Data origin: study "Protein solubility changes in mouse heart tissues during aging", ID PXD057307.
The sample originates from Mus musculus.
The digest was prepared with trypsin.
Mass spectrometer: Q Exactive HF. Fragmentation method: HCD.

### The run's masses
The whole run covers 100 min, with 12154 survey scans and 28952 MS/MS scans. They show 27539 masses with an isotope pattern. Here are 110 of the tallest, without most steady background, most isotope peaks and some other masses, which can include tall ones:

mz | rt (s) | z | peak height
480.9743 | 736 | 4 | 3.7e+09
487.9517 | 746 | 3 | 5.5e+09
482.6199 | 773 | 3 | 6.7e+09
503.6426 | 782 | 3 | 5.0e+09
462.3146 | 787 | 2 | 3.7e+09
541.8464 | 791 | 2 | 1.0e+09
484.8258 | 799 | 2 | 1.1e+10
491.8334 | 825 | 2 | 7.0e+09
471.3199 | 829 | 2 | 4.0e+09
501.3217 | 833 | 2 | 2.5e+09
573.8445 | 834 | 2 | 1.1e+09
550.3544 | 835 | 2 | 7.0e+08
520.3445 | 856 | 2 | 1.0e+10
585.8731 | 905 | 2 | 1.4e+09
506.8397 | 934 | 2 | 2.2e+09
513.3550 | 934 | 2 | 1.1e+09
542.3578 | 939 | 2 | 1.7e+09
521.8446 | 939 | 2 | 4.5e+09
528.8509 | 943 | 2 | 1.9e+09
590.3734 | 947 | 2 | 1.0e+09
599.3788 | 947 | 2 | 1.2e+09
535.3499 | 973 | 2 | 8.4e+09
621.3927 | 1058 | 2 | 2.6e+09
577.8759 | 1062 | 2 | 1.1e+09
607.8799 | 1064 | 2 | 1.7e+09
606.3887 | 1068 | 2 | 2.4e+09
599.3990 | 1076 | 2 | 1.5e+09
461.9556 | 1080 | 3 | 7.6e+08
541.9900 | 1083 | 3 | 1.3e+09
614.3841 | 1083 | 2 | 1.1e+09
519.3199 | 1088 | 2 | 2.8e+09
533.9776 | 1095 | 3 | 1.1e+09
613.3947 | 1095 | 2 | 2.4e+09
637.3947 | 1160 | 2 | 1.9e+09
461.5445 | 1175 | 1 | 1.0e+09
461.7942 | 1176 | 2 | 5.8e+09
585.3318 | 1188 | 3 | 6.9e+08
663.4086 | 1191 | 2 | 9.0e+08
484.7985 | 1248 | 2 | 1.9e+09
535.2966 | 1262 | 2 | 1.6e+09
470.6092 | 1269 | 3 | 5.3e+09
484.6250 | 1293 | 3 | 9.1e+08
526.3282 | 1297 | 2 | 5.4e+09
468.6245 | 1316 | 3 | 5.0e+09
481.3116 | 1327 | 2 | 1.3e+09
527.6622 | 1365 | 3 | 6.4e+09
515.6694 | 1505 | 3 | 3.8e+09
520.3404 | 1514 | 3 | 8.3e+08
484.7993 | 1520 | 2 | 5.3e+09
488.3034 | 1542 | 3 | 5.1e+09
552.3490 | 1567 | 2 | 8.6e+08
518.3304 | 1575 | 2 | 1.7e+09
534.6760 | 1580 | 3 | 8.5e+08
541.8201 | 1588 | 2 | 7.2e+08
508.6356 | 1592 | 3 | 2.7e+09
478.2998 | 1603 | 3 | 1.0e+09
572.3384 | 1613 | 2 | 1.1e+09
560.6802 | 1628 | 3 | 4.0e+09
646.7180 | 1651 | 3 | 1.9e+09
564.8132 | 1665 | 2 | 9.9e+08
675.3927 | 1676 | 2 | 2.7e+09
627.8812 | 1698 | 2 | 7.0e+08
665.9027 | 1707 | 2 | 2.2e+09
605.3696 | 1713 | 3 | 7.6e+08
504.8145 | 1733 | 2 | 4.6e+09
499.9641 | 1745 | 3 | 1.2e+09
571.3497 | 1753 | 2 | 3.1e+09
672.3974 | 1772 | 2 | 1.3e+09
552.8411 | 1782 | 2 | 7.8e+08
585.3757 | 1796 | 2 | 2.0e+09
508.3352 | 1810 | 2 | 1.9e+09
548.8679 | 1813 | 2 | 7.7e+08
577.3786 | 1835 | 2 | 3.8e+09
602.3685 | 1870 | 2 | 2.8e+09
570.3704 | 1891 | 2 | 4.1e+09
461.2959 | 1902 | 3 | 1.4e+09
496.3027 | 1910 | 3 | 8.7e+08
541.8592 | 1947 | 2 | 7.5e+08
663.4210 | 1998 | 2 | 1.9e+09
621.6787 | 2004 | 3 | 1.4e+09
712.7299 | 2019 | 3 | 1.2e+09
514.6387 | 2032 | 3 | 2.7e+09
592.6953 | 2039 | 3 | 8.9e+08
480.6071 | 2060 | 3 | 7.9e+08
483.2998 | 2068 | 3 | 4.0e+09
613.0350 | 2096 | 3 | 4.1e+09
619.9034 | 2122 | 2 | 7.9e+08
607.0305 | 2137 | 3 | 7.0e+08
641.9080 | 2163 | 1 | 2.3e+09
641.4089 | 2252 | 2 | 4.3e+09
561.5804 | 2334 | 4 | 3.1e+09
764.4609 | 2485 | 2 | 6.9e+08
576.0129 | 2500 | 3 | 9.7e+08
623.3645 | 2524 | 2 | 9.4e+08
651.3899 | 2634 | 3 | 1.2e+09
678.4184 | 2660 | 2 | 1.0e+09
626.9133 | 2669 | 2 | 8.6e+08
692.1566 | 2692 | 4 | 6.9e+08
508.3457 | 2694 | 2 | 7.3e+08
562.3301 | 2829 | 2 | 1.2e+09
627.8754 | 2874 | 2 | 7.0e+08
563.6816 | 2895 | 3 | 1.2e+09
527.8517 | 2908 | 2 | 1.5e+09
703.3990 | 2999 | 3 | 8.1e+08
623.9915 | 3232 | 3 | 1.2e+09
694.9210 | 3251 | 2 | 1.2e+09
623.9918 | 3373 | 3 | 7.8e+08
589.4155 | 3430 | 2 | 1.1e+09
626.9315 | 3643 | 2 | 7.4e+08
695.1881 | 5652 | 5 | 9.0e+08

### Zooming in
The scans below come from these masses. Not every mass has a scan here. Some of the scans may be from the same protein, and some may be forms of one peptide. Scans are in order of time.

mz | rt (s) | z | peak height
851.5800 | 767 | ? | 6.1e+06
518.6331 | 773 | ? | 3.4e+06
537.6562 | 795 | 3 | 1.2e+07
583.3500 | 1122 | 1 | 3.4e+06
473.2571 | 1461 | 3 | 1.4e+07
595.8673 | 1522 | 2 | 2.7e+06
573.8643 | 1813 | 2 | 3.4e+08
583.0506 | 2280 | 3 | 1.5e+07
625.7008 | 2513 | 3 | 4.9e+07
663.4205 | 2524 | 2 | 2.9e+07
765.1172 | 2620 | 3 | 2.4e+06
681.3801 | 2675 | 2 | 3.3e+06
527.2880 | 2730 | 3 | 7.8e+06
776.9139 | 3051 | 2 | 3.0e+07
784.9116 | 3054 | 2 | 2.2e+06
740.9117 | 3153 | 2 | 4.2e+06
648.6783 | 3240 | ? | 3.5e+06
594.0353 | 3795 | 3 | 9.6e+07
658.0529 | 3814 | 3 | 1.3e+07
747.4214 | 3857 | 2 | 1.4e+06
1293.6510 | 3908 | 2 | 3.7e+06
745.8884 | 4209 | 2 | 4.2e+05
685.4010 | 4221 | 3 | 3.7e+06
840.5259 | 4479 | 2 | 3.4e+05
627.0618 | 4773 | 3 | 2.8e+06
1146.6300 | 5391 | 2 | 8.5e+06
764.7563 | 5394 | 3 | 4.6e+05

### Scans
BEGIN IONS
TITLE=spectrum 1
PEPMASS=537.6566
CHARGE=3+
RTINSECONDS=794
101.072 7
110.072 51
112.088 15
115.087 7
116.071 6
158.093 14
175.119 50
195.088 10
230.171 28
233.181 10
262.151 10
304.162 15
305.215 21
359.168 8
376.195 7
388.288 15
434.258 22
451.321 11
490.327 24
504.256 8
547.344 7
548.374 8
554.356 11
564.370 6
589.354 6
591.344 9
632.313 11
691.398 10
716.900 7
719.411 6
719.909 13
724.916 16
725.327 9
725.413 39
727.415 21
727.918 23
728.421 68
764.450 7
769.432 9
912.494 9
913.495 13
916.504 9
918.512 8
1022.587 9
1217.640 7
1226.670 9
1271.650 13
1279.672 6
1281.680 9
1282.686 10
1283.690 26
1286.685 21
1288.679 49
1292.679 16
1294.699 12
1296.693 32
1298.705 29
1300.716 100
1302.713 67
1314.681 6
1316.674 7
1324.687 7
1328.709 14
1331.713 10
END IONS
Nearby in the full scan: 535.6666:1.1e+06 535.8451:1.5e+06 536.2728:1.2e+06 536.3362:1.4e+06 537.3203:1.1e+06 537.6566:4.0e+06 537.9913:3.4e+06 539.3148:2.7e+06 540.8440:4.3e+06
Matched peaks:
y1 +R 175.119
y2 +S 262.151
y3 +N 376.195
y4 +Q 504.256
y5 +Q 632.313
y7^2 +LK[+304.2071] 589.354
b1 +[+304.2071]-E 434.258
b2 +L 547.344
b3^2 +K[+304.2071] 490.327
b4^2 +Q 554.356
y1-NH3 158.093
y3-NH3 359.168
imm(Q) 101.072
imm(R-NH3) 112.088
tag ion 305.215
Possible sequences:
1. [+304.2071]-ELK[+304.2071]QQNSR: 99%
Source protein: Pyridoxal kinase (Pdxk, Q8K183)

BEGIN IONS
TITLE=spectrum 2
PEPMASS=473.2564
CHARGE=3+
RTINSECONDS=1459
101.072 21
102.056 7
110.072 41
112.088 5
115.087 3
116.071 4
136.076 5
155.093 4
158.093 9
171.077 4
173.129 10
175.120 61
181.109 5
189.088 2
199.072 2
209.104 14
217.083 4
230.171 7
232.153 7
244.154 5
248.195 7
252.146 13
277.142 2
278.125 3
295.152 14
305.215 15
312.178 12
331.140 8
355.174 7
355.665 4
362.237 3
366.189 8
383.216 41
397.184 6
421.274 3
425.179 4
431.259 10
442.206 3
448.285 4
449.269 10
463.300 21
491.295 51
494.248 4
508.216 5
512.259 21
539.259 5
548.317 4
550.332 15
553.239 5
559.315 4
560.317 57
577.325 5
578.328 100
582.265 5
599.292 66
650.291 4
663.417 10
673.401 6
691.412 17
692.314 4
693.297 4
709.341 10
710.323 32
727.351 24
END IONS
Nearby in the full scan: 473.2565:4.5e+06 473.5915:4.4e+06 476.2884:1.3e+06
Matched peaks:
y1 +R 175.120
y2 +H 312.178
y3 +A 383.216
y4 +E 512.259
y5 +S 599.292
y6 +Q 727.351
b1 +[+304.2071]-W 491.295
b2 +S 578.328
b3 +L 691.412
y1-NH3 158.093
y2-NH3 295.152
y3-NH3 366.189
y4-H2O 494.248
y5-NH3 582.265
y6-H2O 709.341
y6-NH3 710.323
y6-H2O^2 355.174
y6-NH3^2 355.665
b2-H2O 560.317
b3-H2O 673.401
a1 463.300
a2 550.332
a3 663.417
int(AH-CO) 181.109
int(SE-CO) 189.088
int(SE-H2O) 199.072
int(AH) 209.104
int(SE) 217.083
int(SEAH) 425.179
imm(Q) 101.072
imm(E) 102.056
imm(H) 110.072
imm(R-NH3) 112.088
tag ion 305.215
Possible sequences:
1. [+304.2071]-WSLQSEAHR: 99%
Source protein: Fascin (Fscn1, Q61553)

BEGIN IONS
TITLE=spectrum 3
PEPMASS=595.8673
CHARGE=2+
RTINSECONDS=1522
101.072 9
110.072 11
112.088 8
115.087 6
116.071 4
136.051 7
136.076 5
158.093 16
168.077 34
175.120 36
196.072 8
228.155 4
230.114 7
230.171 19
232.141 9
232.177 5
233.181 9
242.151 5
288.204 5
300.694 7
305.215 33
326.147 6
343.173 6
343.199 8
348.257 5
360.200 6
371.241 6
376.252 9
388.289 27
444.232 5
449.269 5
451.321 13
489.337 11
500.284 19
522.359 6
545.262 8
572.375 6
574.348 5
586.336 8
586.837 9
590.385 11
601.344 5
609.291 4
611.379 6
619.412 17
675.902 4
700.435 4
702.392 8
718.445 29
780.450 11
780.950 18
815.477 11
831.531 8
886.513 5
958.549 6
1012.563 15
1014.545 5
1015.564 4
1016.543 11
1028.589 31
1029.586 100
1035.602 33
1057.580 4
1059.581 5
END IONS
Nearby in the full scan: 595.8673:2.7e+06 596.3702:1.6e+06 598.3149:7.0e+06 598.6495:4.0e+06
Matched peaks:
y1 +R 175.120
y2 +G 232.141
y3 +Q 360.200
y5 +QI 601.344
y6 +T 702.392
y7 +L 815.477
b1 +[+304.2071]-A 376.252
b2 +L 489.337
b3 +T 590.385
b4 +Q 718.445
b5 +I 831.531
y1-NH3 158.093
y3-NH3 343.173
b3-H2O 572.375
b4-H2O 700.435
a1 348.257
int(LTQ) 343.199
imm(Q) 101.072
imm(R-NH3) 112.088
tag ion 305.215
Possible sequences:
1. [+304.2071]-ALTQIQGR: 99%
Source protein: MKI67 FHA domain-interacting nucleolar phosphoprotein (Nifk, Q91VE6)

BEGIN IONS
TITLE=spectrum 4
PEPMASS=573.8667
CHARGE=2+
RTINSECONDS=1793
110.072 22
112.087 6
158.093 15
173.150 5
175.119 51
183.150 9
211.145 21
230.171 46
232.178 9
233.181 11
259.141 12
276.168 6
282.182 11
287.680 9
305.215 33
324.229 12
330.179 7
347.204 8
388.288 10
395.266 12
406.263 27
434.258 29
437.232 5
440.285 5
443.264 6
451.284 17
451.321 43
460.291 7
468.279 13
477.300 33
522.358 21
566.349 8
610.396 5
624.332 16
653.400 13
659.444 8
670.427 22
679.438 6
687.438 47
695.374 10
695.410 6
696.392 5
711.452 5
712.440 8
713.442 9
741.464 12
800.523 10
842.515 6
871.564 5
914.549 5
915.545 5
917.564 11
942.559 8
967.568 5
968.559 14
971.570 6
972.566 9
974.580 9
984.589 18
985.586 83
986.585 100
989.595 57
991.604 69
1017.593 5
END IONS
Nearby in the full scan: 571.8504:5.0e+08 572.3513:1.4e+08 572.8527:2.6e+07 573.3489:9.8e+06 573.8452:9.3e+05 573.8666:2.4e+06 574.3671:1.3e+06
Matched peaks:
y1 +R 175.119
y2 +T 276.168
y3 +A 347.204
y4 +I 460.291
y6 +PL 670.427
y7 +A 741.464
b1 +[+304.2071]-T 406.263
b2 +A 477.300
b4 +PL 687.438
b5 +I 800.523
b6 +A 871.564
y1-NH3 158.093
y2-NH3 259.141
y3-NH3 330.179
y4-NH3 443.264
y6-NH3 653.400
a4 659.444
int(APL) 282.182
int(PLI) 324.229
int(APLI) 395.266
imm(R-NH3) 112.087
tag ion 305.215
Possible sequences:
1. [+304.2071]-TAPLIATR: 99%
Source protein: Alpha-1-syntrophin (Snta1, Q3UVD6)

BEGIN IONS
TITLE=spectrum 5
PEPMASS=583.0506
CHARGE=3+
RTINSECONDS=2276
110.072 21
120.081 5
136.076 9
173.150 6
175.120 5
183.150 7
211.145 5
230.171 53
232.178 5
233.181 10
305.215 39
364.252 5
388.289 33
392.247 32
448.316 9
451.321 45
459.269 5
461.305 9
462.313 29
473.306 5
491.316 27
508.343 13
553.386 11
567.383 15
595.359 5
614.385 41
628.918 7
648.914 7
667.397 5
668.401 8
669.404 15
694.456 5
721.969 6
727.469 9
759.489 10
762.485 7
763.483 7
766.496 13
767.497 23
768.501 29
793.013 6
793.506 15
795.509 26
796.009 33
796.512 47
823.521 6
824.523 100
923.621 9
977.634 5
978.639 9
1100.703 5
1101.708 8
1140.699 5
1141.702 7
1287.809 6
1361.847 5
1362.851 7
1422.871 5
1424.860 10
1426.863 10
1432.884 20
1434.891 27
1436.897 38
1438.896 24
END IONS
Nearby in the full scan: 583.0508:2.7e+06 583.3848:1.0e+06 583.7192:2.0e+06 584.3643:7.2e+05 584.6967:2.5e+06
Matched peaks:
y1 +K[+304.2071] 451.321
y2 +Y 614.385
y3 +I 727.469
y4 +P 824.523
y5^2 +K[+304.2071] 628.918
b1 +[+304.2071]-S 392.247
b2 +V 491.316
b3 +K[+304.2071] 923.621
b3^2 462.313
b5^2 +PI 567.383
b6^2 +Y 648.914
b2-H2O 473.306
a1 364.252
imm(Y) 136.076
tag ion 305.215
Possible sequences:
1. [+304.2071]-SVK[+304.2071]PIYK[+304.2071]: 99%
Source protein: Large ribosomal subunit protein mL66 (Mrps18a, Q99N85)

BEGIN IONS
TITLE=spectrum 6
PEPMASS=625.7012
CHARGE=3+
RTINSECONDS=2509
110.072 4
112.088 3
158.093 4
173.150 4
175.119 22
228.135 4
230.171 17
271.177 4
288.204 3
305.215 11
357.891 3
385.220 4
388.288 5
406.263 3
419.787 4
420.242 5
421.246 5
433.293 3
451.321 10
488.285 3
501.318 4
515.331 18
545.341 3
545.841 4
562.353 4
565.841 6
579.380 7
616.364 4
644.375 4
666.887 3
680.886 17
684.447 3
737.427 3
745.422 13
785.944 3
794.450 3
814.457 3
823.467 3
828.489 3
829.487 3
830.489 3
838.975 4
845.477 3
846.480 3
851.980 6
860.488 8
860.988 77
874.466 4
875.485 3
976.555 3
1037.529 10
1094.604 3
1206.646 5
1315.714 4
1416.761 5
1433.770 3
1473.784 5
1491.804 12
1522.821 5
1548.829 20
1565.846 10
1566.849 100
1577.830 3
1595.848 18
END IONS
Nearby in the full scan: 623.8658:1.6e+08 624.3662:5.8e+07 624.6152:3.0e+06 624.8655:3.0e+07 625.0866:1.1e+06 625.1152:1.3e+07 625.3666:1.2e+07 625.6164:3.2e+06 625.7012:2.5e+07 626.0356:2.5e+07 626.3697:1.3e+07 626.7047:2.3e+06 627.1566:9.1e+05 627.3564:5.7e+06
Matched peaks:
y1 +R 175.119
y2 +L 288.204
y4 +LN 515.331
y5 +E 644.375
y6 +T 745.422
y7 +E 874.466
y8 +Y 1037.529
b1 +[+304.2071]-T 406.263
b2^2 +K[+304.2071] 419.787
b3^2 +Y 501.318
b4^2 +E 565.841
b5^2 +T 616.364
b6^2 +E 680.886
b7^2 +L 737.427
b8^2 +N 794.450
y1-NH3 158.093
y2-NH3 271.177
y3-NH3 385.220
imm(R-NH3) 112.088
tag ion 305.215
Possible sequences:
1. [+304.2071]-TK[+304.2071]YETELNLR: 99%
Source protein: Keratin, type I cytoskeletal 42 (Krt42, Q6IFX2) (or a close relative)

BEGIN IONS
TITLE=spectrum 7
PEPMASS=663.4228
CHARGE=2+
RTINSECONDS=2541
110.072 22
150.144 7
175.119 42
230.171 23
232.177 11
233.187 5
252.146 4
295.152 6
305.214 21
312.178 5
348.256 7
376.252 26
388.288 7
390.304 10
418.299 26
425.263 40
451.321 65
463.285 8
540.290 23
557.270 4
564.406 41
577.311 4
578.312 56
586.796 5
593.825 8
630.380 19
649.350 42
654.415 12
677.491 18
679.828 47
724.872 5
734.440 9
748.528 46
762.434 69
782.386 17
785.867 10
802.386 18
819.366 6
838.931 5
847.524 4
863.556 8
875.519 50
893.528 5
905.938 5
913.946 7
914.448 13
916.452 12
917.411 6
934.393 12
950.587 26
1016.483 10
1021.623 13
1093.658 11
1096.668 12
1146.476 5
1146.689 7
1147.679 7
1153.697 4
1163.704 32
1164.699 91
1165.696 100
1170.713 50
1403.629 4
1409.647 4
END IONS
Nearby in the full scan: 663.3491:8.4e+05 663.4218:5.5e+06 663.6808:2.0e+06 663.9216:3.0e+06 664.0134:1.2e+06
Matched peaks:
y1 +K[+304.2071] 451.321
y2 +L 564.406
y3 +L 677.491
y4 +A 748.528
y5 +D 863.556
y6 +S 950.587
b1 +[+304.2071]-A 376.252
b2 +S 463.285
b3 +D 578.312
b4 +A 649.350
b5 +L 762.434
b6 +L 875.519
a1 348.256
a5 734.440
a6 847.524
prec-H2O^2 654.415
tag ion 305.214
Possible sequences:
1. [+304.2071]-ASDALLK[+304.2071]: 99%
Source protein: B-cell receptor-associated protein 29 (Bcap29, Q61334)

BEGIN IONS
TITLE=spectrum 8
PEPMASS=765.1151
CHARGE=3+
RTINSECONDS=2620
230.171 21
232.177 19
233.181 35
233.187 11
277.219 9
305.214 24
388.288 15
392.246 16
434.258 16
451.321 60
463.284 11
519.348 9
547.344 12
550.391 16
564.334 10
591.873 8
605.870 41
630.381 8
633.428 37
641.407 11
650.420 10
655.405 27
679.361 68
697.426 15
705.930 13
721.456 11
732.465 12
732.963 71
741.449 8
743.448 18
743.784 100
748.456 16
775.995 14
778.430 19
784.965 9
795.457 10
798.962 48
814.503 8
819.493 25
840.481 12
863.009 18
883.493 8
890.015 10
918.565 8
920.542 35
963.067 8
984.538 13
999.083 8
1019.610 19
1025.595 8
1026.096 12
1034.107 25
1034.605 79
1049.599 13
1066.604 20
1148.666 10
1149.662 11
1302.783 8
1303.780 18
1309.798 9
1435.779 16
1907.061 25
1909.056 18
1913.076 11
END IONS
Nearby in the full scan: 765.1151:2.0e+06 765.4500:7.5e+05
Matched peaks:
y1 +K[+304.2071] 451.321
y2 +V 550.391
y3 +M[+15.9949] 697.426
y5 +AD 883.493
y6 +T 984.538
b1 +[+304.2071]-S 392.246
b2 +A 463.284
b3 +T 564.334
b4 +D 679.361
b5 +V 778.430
b6^2 +K[+304.2071] 605.870
b7 +V 1309.798
b7^2 655.405
b8^2 +T 705.930
b9^2 +A 741.449
b10^2 +D 798.962
y3-CH4SO 633.428
y4-CH4SO 748.456
y5-CH4SO 819.493
y6-CH4SO 920.542
y7-CH4SO 1019.610
prec-CH4SO^3 743.784
tag ion 305.214
Possible sequences:
1. [+304.2071]-SATDVK[+304.2071]VTADM[+15.9949]VK[+304.2071]: 99%
Source protein: Laminin subunit beta-1 (Lamb1, P02469)

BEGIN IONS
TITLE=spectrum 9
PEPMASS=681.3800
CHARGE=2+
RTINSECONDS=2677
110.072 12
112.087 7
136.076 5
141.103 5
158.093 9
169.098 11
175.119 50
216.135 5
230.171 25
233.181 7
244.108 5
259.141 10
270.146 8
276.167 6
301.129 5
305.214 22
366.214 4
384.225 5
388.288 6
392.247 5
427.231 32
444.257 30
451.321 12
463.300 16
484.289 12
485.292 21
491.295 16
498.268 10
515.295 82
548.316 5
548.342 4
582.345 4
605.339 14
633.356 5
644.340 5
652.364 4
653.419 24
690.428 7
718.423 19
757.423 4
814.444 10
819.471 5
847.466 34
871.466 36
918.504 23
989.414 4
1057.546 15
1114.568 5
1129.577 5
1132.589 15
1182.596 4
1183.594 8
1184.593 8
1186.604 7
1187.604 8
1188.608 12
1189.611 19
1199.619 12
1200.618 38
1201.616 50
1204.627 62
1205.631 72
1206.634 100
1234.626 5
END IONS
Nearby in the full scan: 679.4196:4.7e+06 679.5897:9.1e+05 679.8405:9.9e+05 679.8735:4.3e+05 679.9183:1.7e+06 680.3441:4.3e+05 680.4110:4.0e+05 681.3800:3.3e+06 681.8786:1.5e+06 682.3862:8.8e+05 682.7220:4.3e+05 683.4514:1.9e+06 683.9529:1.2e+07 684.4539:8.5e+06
Matched peaks:
y1 +R 175.119
y2 +T 276.167
y4 +PA 444.257
y5 +A 515.295
y6 +E 644.340
y7 +L 757.423
y8 +G 814.444
y9 +G 871.466
b1 +[+304.2071]-W 491.295
b2 +G 548.316
b3 +G 605.339
b4 +L 718.423
b5 +E 847.466
b6 +A 918.504
y1-NH3 158.093
y2-NH3 259.141
y4-NH3 427.231
y5-NH3 498.268
a1 463.300
a4 690.428
a5 819.471
int(PAT) 270.146
imm(R-NH3) 112.087
tag ion 305.214
Possible sequences:
1. [+304.2071]-WGGLEAPATR: 99%
Source protein: Ubiquitin carboxyl-terminal hydrolase 19 (Usp19, Q3UJD6)

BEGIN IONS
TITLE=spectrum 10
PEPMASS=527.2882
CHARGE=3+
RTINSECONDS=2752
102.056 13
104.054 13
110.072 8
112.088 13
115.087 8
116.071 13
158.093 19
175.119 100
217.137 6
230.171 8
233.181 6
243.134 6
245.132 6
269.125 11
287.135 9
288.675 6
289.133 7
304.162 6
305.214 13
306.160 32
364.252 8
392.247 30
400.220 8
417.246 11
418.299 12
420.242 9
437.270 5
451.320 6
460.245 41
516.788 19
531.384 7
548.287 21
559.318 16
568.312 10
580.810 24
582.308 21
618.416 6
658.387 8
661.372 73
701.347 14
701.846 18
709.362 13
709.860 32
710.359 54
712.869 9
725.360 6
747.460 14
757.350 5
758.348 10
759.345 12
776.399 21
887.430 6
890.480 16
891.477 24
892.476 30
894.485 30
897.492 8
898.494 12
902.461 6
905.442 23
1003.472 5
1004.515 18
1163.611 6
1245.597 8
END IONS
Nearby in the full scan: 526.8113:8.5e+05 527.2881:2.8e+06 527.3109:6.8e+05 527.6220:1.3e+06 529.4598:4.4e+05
Matched peaks:
y1 +R 175.119
y2 +E 304.162
y3 +L 417.246
y4 +M 548.287
y5 +L 661.372
y6 +D 776.399
y7 +E 905.442
y8 +V 1004.515
y9^2 +R 580.810
b1 +[+304.2071]-D 420.242
b2^2 +R 288.675
b5^2 +VED 460.245
b6^2 +L 516.788
b7 +M 1163.611
b7^2 582.308
y1-NH3 158.093
y2-NH3 287.135
y3-NH3 400.220
y7-H2O 887.430
b2-NH3 559.318
b3-NH3 658.387
b5-NH3 902.461
a1 392.247
int(LM-CO) 217.137
int(LE) 243.134
int(LM) 245.132
imm(E) 102.056
imm(M) 104.054
imm(R-NH3) 112.088
tag ion 305.214
Possible sequences:
1. [+304.2071]-DRVEDLMLER: 99%
Source protein: Laminin subunit beta-1 (Lamb1, P02469)

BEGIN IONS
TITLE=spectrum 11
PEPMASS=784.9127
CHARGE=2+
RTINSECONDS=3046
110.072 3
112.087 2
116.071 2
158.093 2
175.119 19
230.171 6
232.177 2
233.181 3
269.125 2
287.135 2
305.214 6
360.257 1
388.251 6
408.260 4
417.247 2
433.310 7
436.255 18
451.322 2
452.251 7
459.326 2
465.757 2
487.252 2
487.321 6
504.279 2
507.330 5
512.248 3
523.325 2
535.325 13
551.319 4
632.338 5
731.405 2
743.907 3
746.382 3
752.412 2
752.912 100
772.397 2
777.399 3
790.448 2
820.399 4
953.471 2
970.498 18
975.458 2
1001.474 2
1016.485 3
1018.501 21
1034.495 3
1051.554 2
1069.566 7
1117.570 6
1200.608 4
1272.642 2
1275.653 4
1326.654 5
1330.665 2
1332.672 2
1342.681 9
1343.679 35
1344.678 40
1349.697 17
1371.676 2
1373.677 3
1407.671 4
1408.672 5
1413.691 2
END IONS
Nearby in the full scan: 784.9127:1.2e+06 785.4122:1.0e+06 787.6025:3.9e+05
Matched peaks:
y1 +R 175.119
y3 +LE 417.247
y4 +S 504.279
y6 +GA 632.338
y8 +GM 820.399
y10 +PT 1018.501
y11 +V 1117.570
b1 +[+304.2071]-M[+15.9949] 452.251
b2 +V 551.319
y1-NH3 158.093
y2-NH3 287.135
y4-NH3 487.252
y10-NH3 1001.474
b2-CH4SO 487.321
b4-H2O 731.405
a2 523.325
prec-CH4SO^2 752.912
imm(R-NH3) 112.087
tag ion 305.214
Possible sequences:
1. [+304.2071]-M[+15.9949]VPTGMGASLER: 99%
Source protein: Heterogeneous nuclear ribonucleoprotein M (Hnrnpm, Q9D0E1)

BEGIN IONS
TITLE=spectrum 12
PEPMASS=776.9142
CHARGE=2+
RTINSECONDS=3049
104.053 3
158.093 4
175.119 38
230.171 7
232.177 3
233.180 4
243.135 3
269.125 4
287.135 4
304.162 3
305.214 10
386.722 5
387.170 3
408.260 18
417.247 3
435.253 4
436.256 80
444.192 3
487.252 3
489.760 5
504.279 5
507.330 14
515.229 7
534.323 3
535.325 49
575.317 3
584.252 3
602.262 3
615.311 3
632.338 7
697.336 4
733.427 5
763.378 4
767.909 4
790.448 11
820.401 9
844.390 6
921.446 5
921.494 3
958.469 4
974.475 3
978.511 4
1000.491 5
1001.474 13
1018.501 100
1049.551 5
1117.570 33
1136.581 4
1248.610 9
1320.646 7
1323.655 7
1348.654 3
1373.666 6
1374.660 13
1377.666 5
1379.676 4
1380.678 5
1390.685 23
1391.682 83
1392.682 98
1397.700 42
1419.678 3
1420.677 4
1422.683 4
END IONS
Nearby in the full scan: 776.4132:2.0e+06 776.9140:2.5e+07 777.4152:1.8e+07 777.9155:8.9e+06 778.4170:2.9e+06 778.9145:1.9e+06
Against scan 11, this peptide measures about 16.00 Da lighter. Shared peaks include that scan's y1, y3, y4, y6, y8, y10 and y11. Shifted by that mass: that scan's b1 to 436.256, b2 to 535.325.
Matched peaks:
y1 +R 175.119
y2 +E 304.162
y3 +L 417.247
y4 +S 504.279
y5 +A 575.317
y6 +G 632.338
y7 +M 763.378
y8 +G 820.401
y9 +T 921.446
y10 +P 1018.501
y11 +V 1117.570
b1 +[+304.2071]-M 436.256
b2 +V 535.325
b4 +PT 733.427
b5 +G 790.448
b6 +M 921.494
b7 +G 978.511
b8 +A 1049.551
b9 +S 1136.581
y1-NH3 158.093
y2-NH3 287.135
y4-NH3 487.252
y6-NH3 615.311
y10-H2O 1000.491
y10-NH3 1001.474
a1 408.260
a2 507.330
prec-H2O^2 767.909
int(LE) 243.135
int(PTGM) 387.170
int(PTGMG) 444.192
int(PTGMGA) 515.229
imm(M) 104.053
tag ion 305.214
Possible sequences:
1. [+304.2071]-MVPTGMGASLER: 99%
Source protein: Heterogeneous nuclear ribonucleoprotein M (Hnrnpm, Q9D0E1)

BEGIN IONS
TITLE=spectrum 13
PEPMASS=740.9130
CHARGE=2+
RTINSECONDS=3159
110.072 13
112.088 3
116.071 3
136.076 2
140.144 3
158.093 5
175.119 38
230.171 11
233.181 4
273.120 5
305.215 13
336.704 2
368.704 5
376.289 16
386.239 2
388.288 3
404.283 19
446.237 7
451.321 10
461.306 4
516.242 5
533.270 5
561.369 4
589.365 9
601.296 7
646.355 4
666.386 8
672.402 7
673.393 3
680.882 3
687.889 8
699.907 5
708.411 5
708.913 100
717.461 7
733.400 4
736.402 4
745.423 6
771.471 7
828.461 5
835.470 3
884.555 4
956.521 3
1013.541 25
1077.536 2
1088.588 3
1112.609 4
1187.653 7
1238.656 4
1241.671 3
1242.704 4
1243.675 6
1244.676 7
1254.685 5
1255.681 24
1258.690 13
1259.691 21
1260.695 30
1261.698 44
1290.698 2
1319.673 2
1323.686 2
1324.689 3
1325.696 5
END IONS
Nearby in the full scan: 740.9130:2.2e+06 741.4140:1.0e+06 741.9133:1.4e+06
Matched peaks:
y1 +R 175.119
y4 +GVD 446.237
y5 +S 533.270
y6 +I 646.355
y7 +V 745.423
y10 +GQM[+15.9949] 1077.536
b1 +[+304.2071]-V 404.283
b2 +G 461.306
b3 +Q 589.365
b4 +M[+15.9949] 736.402
b5 +V 835.470
y1-NH3 158.093
y2-NH3 273.120
y5-NH3 516.242
y8-CH4SO 828.461
y9-CH4SO 956.521
y10-CH4SO 1013.541
b4-CH4SO 672.402
b5-CH4SO 771.471
b6-CH4SO 884.555
b10-CH4SO 1242.704
a1 376.289
a3 561.369
prec-CH4SO^2 708.913
imm(R-NH3) 112.088
tag ion 305.215
Possible sequences:
1. [+304.2071]-VGQM[+15.9949]VISGVDR: 99%
Source protein: Perilipin-3 (Plin3, Q9DBG5)

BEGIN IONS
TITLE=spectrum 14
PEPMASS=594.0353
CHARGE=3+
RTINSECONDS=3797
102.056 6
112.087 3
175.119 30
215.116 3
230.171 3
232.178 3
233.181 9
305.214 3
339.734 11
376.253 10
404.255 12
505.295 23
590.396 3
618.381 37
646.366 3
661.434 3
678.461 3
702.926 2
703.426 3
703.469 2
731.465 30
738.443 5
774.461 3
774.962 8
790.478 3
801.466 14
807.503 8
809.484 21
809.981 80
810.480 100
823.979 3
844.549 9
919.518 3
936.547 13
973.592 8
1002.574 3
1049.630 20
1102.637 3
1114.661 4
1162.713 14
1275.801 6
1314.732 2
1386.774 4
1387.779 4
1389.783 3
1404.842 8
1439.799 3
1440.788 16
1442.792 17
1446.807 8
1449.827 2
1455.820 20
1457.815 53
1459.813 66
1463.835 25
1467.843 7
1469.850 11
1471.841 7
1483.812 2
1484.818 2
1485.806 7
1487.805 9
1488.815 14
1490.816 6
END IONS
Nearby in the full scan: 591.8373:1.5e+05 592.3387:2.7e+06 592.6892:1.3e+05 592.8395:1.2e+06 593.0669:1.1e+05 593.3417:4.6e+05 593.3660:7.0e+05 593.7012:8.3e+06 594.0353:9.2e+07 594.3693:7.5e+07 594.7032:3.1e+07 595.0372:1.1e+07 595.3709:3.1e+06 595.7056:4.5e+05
Matched peaks:
y1 +R 175.119
y3 +AK[+304.2071] 678.461
y3^2 339.734
y4 +E 807.503
y4^2 404.255
y5 +E 936.547
y6 +L 1049.630
y7 +L 1162.713
y8 +L 1275.801
y9 +E 1404.842
y9^2 702.926
b1 +[+304.2071]-A 376.253
b2 +E 505.295
b3 +L 618.381
b4 +L 731.465
b5 +L 844.549
b6 +E 973.592
b7 +E 1102.637
y2-NH3 590.396
y3-NH3 661.434
y4-NH3 790.478
y5-NH3 919.518
a4 703.469
imm(E) 102.056
imm(R-NH3) 112.087
tag ion 305.214
y9^2 13C 703.426
Possible sequences:
1. [+304.2071]-AELLLEEAK[+304.2071]R: 99%
Source protein: Laminin subunit beta-1 (Lamb1, P02469)

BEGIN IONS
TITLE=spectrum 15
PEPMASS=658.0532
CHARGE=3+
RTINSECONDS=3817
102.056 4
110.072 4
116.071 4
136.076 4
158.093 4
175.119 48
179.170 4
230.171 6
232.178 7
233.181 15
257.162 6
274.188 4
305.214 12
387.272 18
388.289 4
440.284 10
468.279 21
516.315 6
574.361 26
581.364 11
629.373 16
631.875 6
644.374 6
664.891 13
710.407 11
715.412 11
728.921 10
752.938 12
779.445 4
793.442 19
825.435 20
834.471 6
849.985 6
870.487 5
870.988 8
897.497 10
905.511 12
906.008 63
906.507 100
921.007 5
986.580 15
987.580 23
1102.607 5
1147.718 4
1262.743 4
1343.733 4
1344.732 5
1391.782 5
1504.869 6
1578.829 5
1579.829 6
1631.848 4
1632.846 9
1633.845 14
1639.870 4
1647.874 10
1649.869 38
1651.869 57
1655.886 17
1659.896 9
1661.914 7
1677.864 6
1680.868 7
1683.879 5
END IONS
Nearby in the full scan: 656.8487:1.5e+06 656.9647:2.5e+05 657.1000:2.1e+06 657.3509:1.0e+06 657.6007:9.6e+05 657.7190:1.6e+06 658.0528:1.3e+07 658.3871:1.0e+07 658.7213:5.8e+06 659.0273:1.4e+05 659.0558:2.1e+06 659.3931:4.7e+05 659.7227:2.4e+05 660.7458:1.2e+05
Matched peaks:
y1 +R 175.119
y2 +V 274.188
y3 +L 387.272
y4 +E 516.315
y5 +Q 644.374
y6 +A 715.412
y7 +K[+304.2071] 1147.718
y7^2 574.361
y8 +D 1262.743
y8^2 631.875
y9 +E 1391.782
y10 +L 1504.869
y10^2 752.938
b1 +[+304.2071]-Y 468.279
b2 +L 581.364
b3 +E 710.407
b4 +D 825.435
b5^2 +K[+304.2071] 629.373
b6^2 +A 664.891
b7^2 +Q 728.921
b8^2 +E 793.442
b9^2 +L 849.985
y1-NH3 158.093
y2-NH3 257.162
a1 440.284
prec^2 986.580
imm(E) 102.056
imm(Y) 136.076
tag ion 305.214
Possible sequences:
1. [+304.2071]-YLEDK[+304.2071]AQELVR: 99%
Source protein: Laminin subunit beta-1 (Lamb1, P02469)

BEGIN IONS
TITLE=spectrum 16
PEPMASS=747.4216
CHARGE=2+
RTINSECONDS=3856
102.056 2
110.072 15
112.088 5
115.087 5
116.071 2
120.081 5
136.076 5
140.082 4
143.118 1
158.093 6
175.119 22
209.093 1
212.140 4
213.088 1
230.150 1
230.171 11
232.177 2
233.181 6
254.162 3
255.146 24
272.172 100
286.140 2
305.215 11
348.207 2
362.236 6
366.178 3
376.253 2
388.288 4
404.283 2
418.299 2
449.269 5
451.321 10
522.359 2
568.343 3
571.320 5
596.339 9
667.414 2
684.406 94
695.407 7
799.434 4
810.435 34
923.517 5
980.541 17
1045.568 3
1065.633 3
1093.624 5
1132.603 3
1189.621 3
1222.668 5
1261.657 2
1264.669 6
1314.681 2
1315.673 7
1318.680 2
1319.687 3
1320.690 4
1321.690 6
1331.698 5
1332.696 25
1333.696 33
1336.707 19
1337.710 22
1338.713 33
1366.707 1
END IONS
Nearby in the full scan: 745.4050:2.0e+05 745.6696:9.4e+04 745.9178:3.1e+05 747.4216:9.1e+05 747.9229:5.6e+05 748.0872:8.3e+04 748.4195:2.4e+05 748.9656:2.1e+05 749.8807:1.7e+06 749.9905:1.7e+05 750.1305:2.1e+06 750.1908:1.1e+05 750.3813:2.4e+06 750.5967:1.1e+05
Matched peaks:
y1 +R 175.119
y2 +P 272.172
y5 +GLE 571.320
y6 +L 684.406
y7 +D 799.434
y9 +FV 1045.568
y10 +S 1132.603
b1 +[+304.2071]-G 362.236
b2 +S 449.269
b3 +F 596.339
b4 +V 695.407
b5 +D 810.435
b6 +L 923.517
b7 +G 980.541
b8 +L 1093.624
b9 +E 1222.668
y1-NH3 158.093
y2-H2O 254.162
y2-NH3 255.146
a3 568.343
a4 667.414
a8 1065.633
int(DLG) 286.140
imm(E) 102.056
imm(R-NH3) 112.088
imm(F) 120.081
tag ion 305.215
Possible sequences:
1. [+304.2071]-GSFVDLGLEPR: 99%
Source protein: Probable ATP-dependent RNA helicase DDX28 (Ddx28, Q9CWT6)

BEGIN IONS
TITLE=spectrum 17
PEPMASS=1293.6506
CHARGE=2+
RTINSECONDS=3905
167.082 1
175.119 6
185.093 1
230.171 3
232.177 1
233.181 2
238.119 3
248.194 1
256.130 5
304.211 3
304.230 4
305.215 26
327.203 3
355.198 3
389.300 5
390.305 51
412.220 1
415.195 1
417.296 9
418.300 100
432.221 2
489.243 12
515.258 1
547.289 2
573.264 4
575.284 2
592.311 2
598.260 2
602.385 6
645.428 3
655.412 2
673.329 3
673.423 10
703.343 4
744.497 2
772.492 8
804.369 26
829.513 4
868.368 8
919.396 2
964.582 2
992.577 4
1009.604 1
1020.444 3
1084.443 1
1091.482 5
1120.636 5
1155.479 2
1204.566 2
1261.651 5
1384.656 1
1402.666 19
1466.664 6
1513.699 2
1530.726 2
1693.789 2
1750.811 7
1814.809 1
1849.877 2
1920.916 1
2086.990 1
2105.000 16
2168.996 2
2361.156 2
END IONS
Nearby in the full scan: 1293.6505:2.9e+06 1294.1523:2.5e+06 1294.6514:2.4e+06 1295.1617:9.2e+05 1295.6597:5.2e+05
Matched peaks:
y1 +R 175.119
y3 +QE 432.221
y7 868.368
y9 +TD 1084.443
y10 +A 1155.479
y13 +PTL 1466.664
y16 +GYQ 1814.809
y20 2168.996
b1 +[+304.2071]-I 418.300
b3 +PS 602.385
b4 +A 673.423
b5 +V 772.492
b6 +G 829.513
b7 +Y 992.577
b8 +Q 1120.636
y3-NH3 415.195
y7-CH4SO 804.369
y8-CH4SO 919.396
y9-CH4SO 1020.444
y10-CH4SO 1091.482
y11-CH4SO 1204.566
y13-CH4SO 1402.666
y14-CH4SO 1530.726
y15-CH4SO 1693.789
y16-CH4SO 1750.811
y17-CH4SO 1849.877
y18-CH4SO 1920.916
y20-CH4SO 2105.000
b4-H2O 655.412
a1 390.305
a4 645.428
a5 744.497
a7 964.582
prec-CH4SO^2 1261.651
int(PS-H2O) 167.082
int(PS) 185.093
int(PSA-H2O) 238.119
int(PSA) 256.130
int(PSAV) 355.198
int(PSAVG) 412.220
int(PSAVGY) 575.284
tag ion 305.215
Possible sequences:
1. [+304.2071]-IPSAVGYQPTLATDM[+15.9949]GTMQER: 55%
2. [+304.2071]-IPSAVGYQPTLATDMGTM[+15.9949]QER: 45%
Positional isomers that this scan does not fully resolve.
Source protein: ATP synthase F(1) complex catalytic subunit beta, mitochondrial (Atp5f1b, P56480)

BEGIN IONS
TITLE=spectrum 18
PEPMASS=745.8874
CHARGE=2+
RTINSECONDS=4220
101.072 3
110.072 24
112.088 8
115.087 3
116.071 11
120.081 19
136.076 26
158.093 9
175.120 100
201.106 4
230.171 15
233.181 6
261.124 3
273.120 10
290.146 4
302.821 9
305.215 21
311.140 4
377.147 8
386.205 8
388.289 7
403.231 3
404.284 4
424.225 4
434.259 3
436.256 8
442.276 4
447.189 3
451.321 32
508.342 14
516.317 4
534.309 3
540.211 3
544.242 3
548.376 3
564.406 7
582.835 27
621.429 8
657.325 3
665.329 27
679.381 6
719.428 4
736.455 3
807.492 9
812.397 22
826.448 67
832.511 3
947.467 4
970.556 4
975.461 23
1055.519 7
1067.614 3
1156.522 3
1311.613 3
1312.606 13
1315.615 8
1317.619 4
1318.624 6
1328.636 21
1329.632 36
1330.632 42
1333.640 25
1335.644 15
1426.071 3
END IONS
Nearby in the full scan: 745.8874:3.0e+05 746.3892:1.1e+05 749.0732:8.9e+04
Matched peaks:
y1 +R 175.120
y2 +D 290.146
y3 +L 403.231
y4 +I 516.317
y5 +Y 679.381
y6 +F 826.448
y8 +ND 1055.519
b1 +[+304.2071]-M 436.256
b3 +ND 665.329
b4 +F 812.397
b5 +Y 975.461
y1-NH3 158.093
y2-NH3 273.120
y3-NH3 386.205
a5 947.467
int(FY) 311.140
int(NDF) 377.147
int(FYI) 424.225
int(NDFY) 540.211
imm(R-NH3) 112.088
imm(F) 120.081
imm(Y) 136.076
tag ion 305.215
Possible sequences:
1. [+304.2071]-MNDFYILDR: 99%
Source protein: Anoctamin-6 (Ano6, Q6P9J9)

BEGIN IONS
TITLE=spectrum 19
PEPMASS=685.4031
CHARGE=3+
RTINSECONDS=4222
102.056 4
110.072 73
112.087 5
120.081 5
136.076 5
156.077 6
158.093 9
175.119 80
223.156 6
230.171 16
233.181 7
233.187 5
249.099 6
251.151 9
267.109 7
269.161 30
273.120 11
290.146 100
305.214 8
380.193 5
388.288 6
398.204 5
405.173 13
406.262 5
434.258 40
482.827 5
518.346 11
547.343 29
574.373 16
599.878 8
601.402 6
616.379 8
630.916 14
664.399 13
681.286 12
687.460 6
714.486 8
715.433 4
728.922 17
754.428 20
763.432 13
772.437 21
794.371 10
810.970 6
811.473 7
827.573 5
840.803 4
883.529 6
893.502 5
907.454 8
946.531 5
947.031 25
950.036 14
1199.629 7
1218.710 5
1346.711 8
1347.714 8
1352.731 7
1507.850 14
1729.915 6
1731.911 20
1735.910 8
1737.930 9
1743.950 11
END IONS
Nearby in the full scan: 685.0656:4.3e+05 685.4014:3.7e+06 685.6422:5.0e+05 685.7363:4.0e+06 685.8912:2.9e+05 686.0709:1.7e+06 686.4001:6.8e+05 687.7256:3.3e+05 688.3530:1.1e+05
Matched peaks:
y1 +R 175.119
y2 +D 290.146
y3 +D 405.173
y5 +FE 681.286
y6 +I 794.371
y7 +I 907.454
y10 +PAK[+304.2071] 1507.850
y10^2 754.428
y11^2 +I 810.970
b1 +[+304.2071]-E 434.258
b2 +I 547.343
b4 +PA 715.433
b5^2 +K[+304.2071] 574.373
b6^2 +I 630.916
b7^2 +I 687.460
y1-NH3 158.093
y2-NH3 273.120
a1 406.262
int(PAK[+304.2071]) 601.402
int(IPAK[+304.2071]) 714.486
int(PAK[+304.2071]II) 827.573
imm(E) 102.056
imm(R-NH3) 112.087
imm(F) 120.081
tag ion 305.214
y11^2 13C 811.473
Possible sequences:
1. [+304.2071]-EIPAK[+304.2071]IIFEDDR: 99%
Source protein: Adenosine 5'-monophosphoramidase HINT1 (Hint1, P70349)

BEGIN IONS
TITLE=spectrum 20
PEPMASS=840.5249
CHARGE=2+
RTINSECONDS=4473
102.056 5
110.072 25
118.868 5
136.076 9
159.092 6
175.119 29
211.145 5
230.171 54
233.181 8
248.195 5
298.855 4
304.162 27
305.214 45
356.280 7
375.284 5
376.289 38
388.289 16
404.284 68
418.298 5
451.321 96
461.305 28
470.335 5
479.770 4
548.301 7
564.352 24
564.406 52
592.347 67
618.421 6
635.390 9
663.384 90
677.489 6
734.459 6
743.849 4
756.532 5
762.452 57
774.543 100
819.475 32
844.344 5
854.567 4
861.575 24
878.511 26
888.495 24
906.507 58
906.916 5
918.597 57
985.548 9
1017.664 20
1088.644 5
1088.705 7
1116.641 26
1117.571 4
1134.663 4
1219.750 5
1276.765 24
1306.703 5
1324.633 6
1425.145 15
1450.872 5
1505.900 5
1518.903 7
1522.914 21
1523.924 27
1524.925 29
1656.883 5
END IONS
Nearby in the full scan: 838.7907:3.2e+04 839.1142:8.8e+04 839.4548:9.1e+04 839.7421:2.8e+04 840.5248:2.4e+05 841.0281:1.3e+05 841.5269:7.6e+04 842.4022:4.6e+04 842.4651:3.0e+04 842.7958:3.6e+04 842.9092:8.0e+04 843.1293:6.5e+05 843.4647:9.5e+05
Matched peaks:
y1 +K[+304.2071] 451.321
y2 +L 564.406
y3 +L 677.489
y4 +P 774.543
y5 +S 861.575
y6 +G 918.597
y7 +V 1017.664
y8 +A 1088.705
y9 +M 1219.750
y10 +G 1276.765
b1 +[+304.2071]-V 404.284
b2 +G 461.305
b3 +M 592.347
b4 +A 663.384
b5 +V 762.452
b6 +G 819.475
b7 +S 906.507
b9 +PL 1116.641
y4-H2O 756.532
b7-H2O 888.495
b8-H2O 985.548
a1 376.289
a3 564.352
a4 635.390
a5 734.459
a7 878.511
a9 1088.644
int(PL) 211.145
tag ion 305.214
Possible sequences:
1. [+304.2071]-VGMAVGSPLLK[+304.2071]: 99%
Source protein: Large ribosomal subunit protein mL66 (Mrps18a, Q99N85)

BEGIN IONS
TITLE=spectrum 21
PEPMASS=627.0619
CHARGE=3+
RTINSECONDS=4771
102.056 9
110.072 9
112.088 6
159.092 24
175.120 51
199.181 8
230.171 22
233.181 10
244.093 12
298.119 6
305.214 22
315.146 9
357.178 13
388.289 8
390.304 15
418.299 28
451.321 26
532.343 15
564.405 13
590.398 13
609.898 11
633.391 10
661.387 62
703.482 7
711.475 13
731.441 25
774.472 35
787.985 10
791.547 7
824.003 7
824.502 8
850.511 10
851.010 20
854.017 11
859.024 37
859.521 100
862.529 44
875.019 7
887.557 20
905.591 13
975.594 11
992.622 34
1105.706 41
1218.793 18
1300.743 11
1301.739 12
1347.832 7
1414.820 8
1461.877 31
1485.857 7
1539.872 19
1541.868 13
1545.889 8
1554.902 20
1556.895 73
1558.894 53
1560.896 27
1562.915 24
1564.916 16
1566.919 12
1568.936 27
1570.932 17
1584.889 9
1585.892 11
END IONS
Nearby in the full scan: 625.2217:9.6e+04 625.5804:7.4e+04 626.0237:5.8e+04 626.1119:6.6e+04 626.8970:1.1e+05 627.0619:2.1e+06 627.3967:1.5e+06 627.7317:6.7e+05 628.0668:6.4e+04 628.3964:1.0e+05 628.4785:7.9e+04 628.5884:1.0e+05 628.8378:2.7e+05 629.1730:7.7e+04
Matched peaks:
y1 +R 175.120
y4 +ALK[+304.2071] 791.547
y5 +N 905.591
y6 +S 992.622
y7 +L 1105.706
y8 +I 1218.793
y8^2 609.898
y9 +E 1347.832
y10 +N 1461.877
y10^2 731.441
b1 +[+304.2071]-I 418.299
b2 +N 532.343
b3 +E 661.387
b4 +I 774.472
b5 +L 887.557
y2-NH3 590.398
y3-NH3 703.482
y6-NH3 975.594
a1 390.304
a3 633.391
int(NEI) 357.178
imm(E) 102.056
imm(R-NH3) 112.088
tag ion 305.214
Possible sequences:
1. [+304.2071]-INEILSNALK[+304.2071]R: 99%
Source protein: Heterogeneous nuclear ribonucleoprotein M (Hnrnpm, Q9D0E1)

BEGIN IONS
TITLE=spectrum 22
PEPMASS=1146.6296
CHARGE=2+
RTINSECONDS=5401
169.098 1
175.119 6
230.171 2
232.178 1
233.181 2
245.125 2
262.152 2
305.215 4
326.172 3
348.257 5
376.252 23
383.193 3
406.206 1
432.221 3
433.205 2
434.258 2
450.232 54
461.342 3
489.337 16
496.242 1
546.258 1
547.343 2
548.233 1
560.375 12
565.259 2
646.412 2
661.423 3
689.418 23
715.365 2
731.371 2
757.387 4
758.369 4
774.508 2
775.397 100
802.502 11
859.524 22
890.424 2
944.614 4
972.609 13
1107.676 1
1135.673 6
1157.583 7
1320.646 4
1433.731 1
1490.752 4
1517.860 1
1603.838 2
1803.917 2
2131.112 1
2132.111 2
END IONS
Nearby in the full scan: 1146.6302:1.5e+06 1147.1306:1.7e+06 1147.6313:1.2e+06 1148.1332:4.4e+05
Matched peaks:
y1 +R 175.119
y2 +S 262.152
y4 +ST 450.232
y5 +D 565.259
y7 +PL 775.397
y8 +D 890.424
y11 +PAV 1157.583
y12 +Y 1320.646
y13 +I 1433.731
y14 +G 1490.752
y15 +L 1603.838
y17 +AE 1803.917
b1 +[+304.2071]-A 376.252
b2 +I 489.337
b3 +A 560.375
b4 +E 689.418
b5 +L 802.502
b6 +G 859.524
b7 +I 972.609
b8 +Y 1135.673
b12 1517.860
y2-NH3 245.125
y4-H2O 432.221
y4-NH3 433.205
y5-NH3 548.233
y7-H2O 757.387
y7-NH3 758.369
a1 348.257
a2 461.342
a4 661.423
a5 774.508
a7 944.614
a8 1107.676
int(PA) 169.098
int(DPL) 326.172
int(PAVD) 383.193
tag ion 305.215
Possible sequences:
1. [+304.2071]-AIAELGIYPAVDPLDSTSR: 99%
Source protein: ATP synthase F(1) complex catalytic subunit beta, mitochondrial (Atp5f1b, P56480)

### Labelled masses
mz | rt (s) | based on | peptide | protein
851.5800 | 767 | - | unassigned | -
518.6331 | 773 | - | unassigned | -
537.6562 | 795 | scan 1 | [+304.2071]-ELK[+304.2071]QQNSR | Pdxk
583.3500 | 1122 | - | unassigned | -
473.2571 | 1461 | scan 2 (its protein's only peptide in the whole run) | [+304.2071]-WSLQSEAHR | Fscn1 (rests on one peptide)
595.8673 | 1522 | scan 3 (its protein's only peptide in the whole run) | [+304.2071]-ALTQIQGR | Nifk (rests on one peptide)
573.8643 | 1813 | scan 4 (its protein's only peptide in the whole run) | [+304.2071]-TAPLIATR | Snta1 (rests on one peptide)
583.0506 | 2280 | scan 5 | [+304.2071]-SVK[+304.2071]PIYK[+304.2071] | Mrps18a
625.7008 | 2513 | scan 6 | [+304.2071]-TK[+304.2071]YETELNLR | Krt42 (or a close relative)
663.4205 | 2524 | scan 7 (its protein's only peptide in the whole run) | [+304.2071]-ASDALLK[+304.2071] | Bcap29 (rests on one peptide)
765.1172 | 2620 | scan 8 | [+304.2071]-SATDVK[+304.2071]VTADM[+15.9949]VK[+304.2071] | Lamb1
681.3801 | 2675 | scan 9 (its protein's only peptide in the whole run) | [+304.2071]-WGGLEAPATR | Usp19 (rests on one peptide)
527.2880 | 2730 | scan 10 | [+304.2071]-DRVEDLMLER | Lamb1
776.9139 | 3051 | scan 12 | [+304.2071]-MVPTGMGASLER | Hnrnpm
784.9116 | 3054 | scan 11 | [+304.2071]-M[+15.9949]VPTGMGASLER | Hnrnpm
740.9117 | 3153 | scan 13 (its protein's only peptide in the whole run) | [+304.2071]-VGQM[+15.9949]VISGVDR | Plin3 (rests on one peptide)
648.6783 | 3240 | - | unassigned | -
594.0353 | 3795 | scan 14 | [+304.2071]-AELLLEEAK[+304.2071]R | Lamb1
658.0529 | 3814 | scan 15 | [+304.2071]-YLEDK[+304.2071]AQELVR | Lamb1
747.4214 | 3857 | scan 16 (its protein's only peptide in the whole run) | [+304.2071]-GSFVDLGLEPR | Ddx28 (rests on one peptide)
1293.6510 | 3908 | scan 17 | [+304.2071]-IPSAVGYQPTLATDM[+15.9949]GTMQER (site uncertain) | Atp5f1b
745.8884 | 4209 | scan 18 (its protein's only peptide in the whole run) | [+304.2071]-MNDFYILDR | Ano6 (rests on one peptide)
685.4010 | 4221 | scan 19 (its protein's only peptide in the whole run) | [+304.2071]-EIPAK[+304.2071]IIFEDDR | Hint1 (rests on one peptide)
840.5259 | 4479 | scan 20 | [+304.2071]-VGMAVGSPLLK[+304.2071] | Mrps18a
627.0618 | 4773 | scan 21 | [+304.2071]-INEILSNALK[+304.2071]R | Hnrnpm
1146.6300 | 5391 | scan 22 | [+304.2071]-AIAELGIYPAVDPLDSTSR | Atp5f1b
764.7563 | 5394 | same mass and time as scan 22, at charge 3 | [+304.2071]-AIAELGIYPAVDPLDSTSR | Atp5f1b

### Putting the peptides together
- Scans 5 and 20: 2 peptides of Large ribosomal subunit protein mL66 (Mrps18a, Q99N85). These scans cover residues 158-164 and 172-182 of its 196 residues.
- Scans 8, 10, 14 and 15: 4 peptides of Laminin subunit beta-1 (Lamb1, P02469). These scans cover residues 1354-1363, 1571-1580, 1584-1596 and 1753-1763 of its 1786 residues.
- Scans 11, 12 and 21: 2 peptides of Heterogeneous nuclear ribonucleoprotein M (Hnrnpm, Q9D0E1). These scans cover residues 371-381 and 531-542 of its 729 residues.
- Scans 17 and 22: 2 peptides of ATP synthase F(1) complex catalytic subunit beta, mitochondrial (Atp5f1b, P56480). These scans cover residues 325-345 and 388-406 of its 529 residues.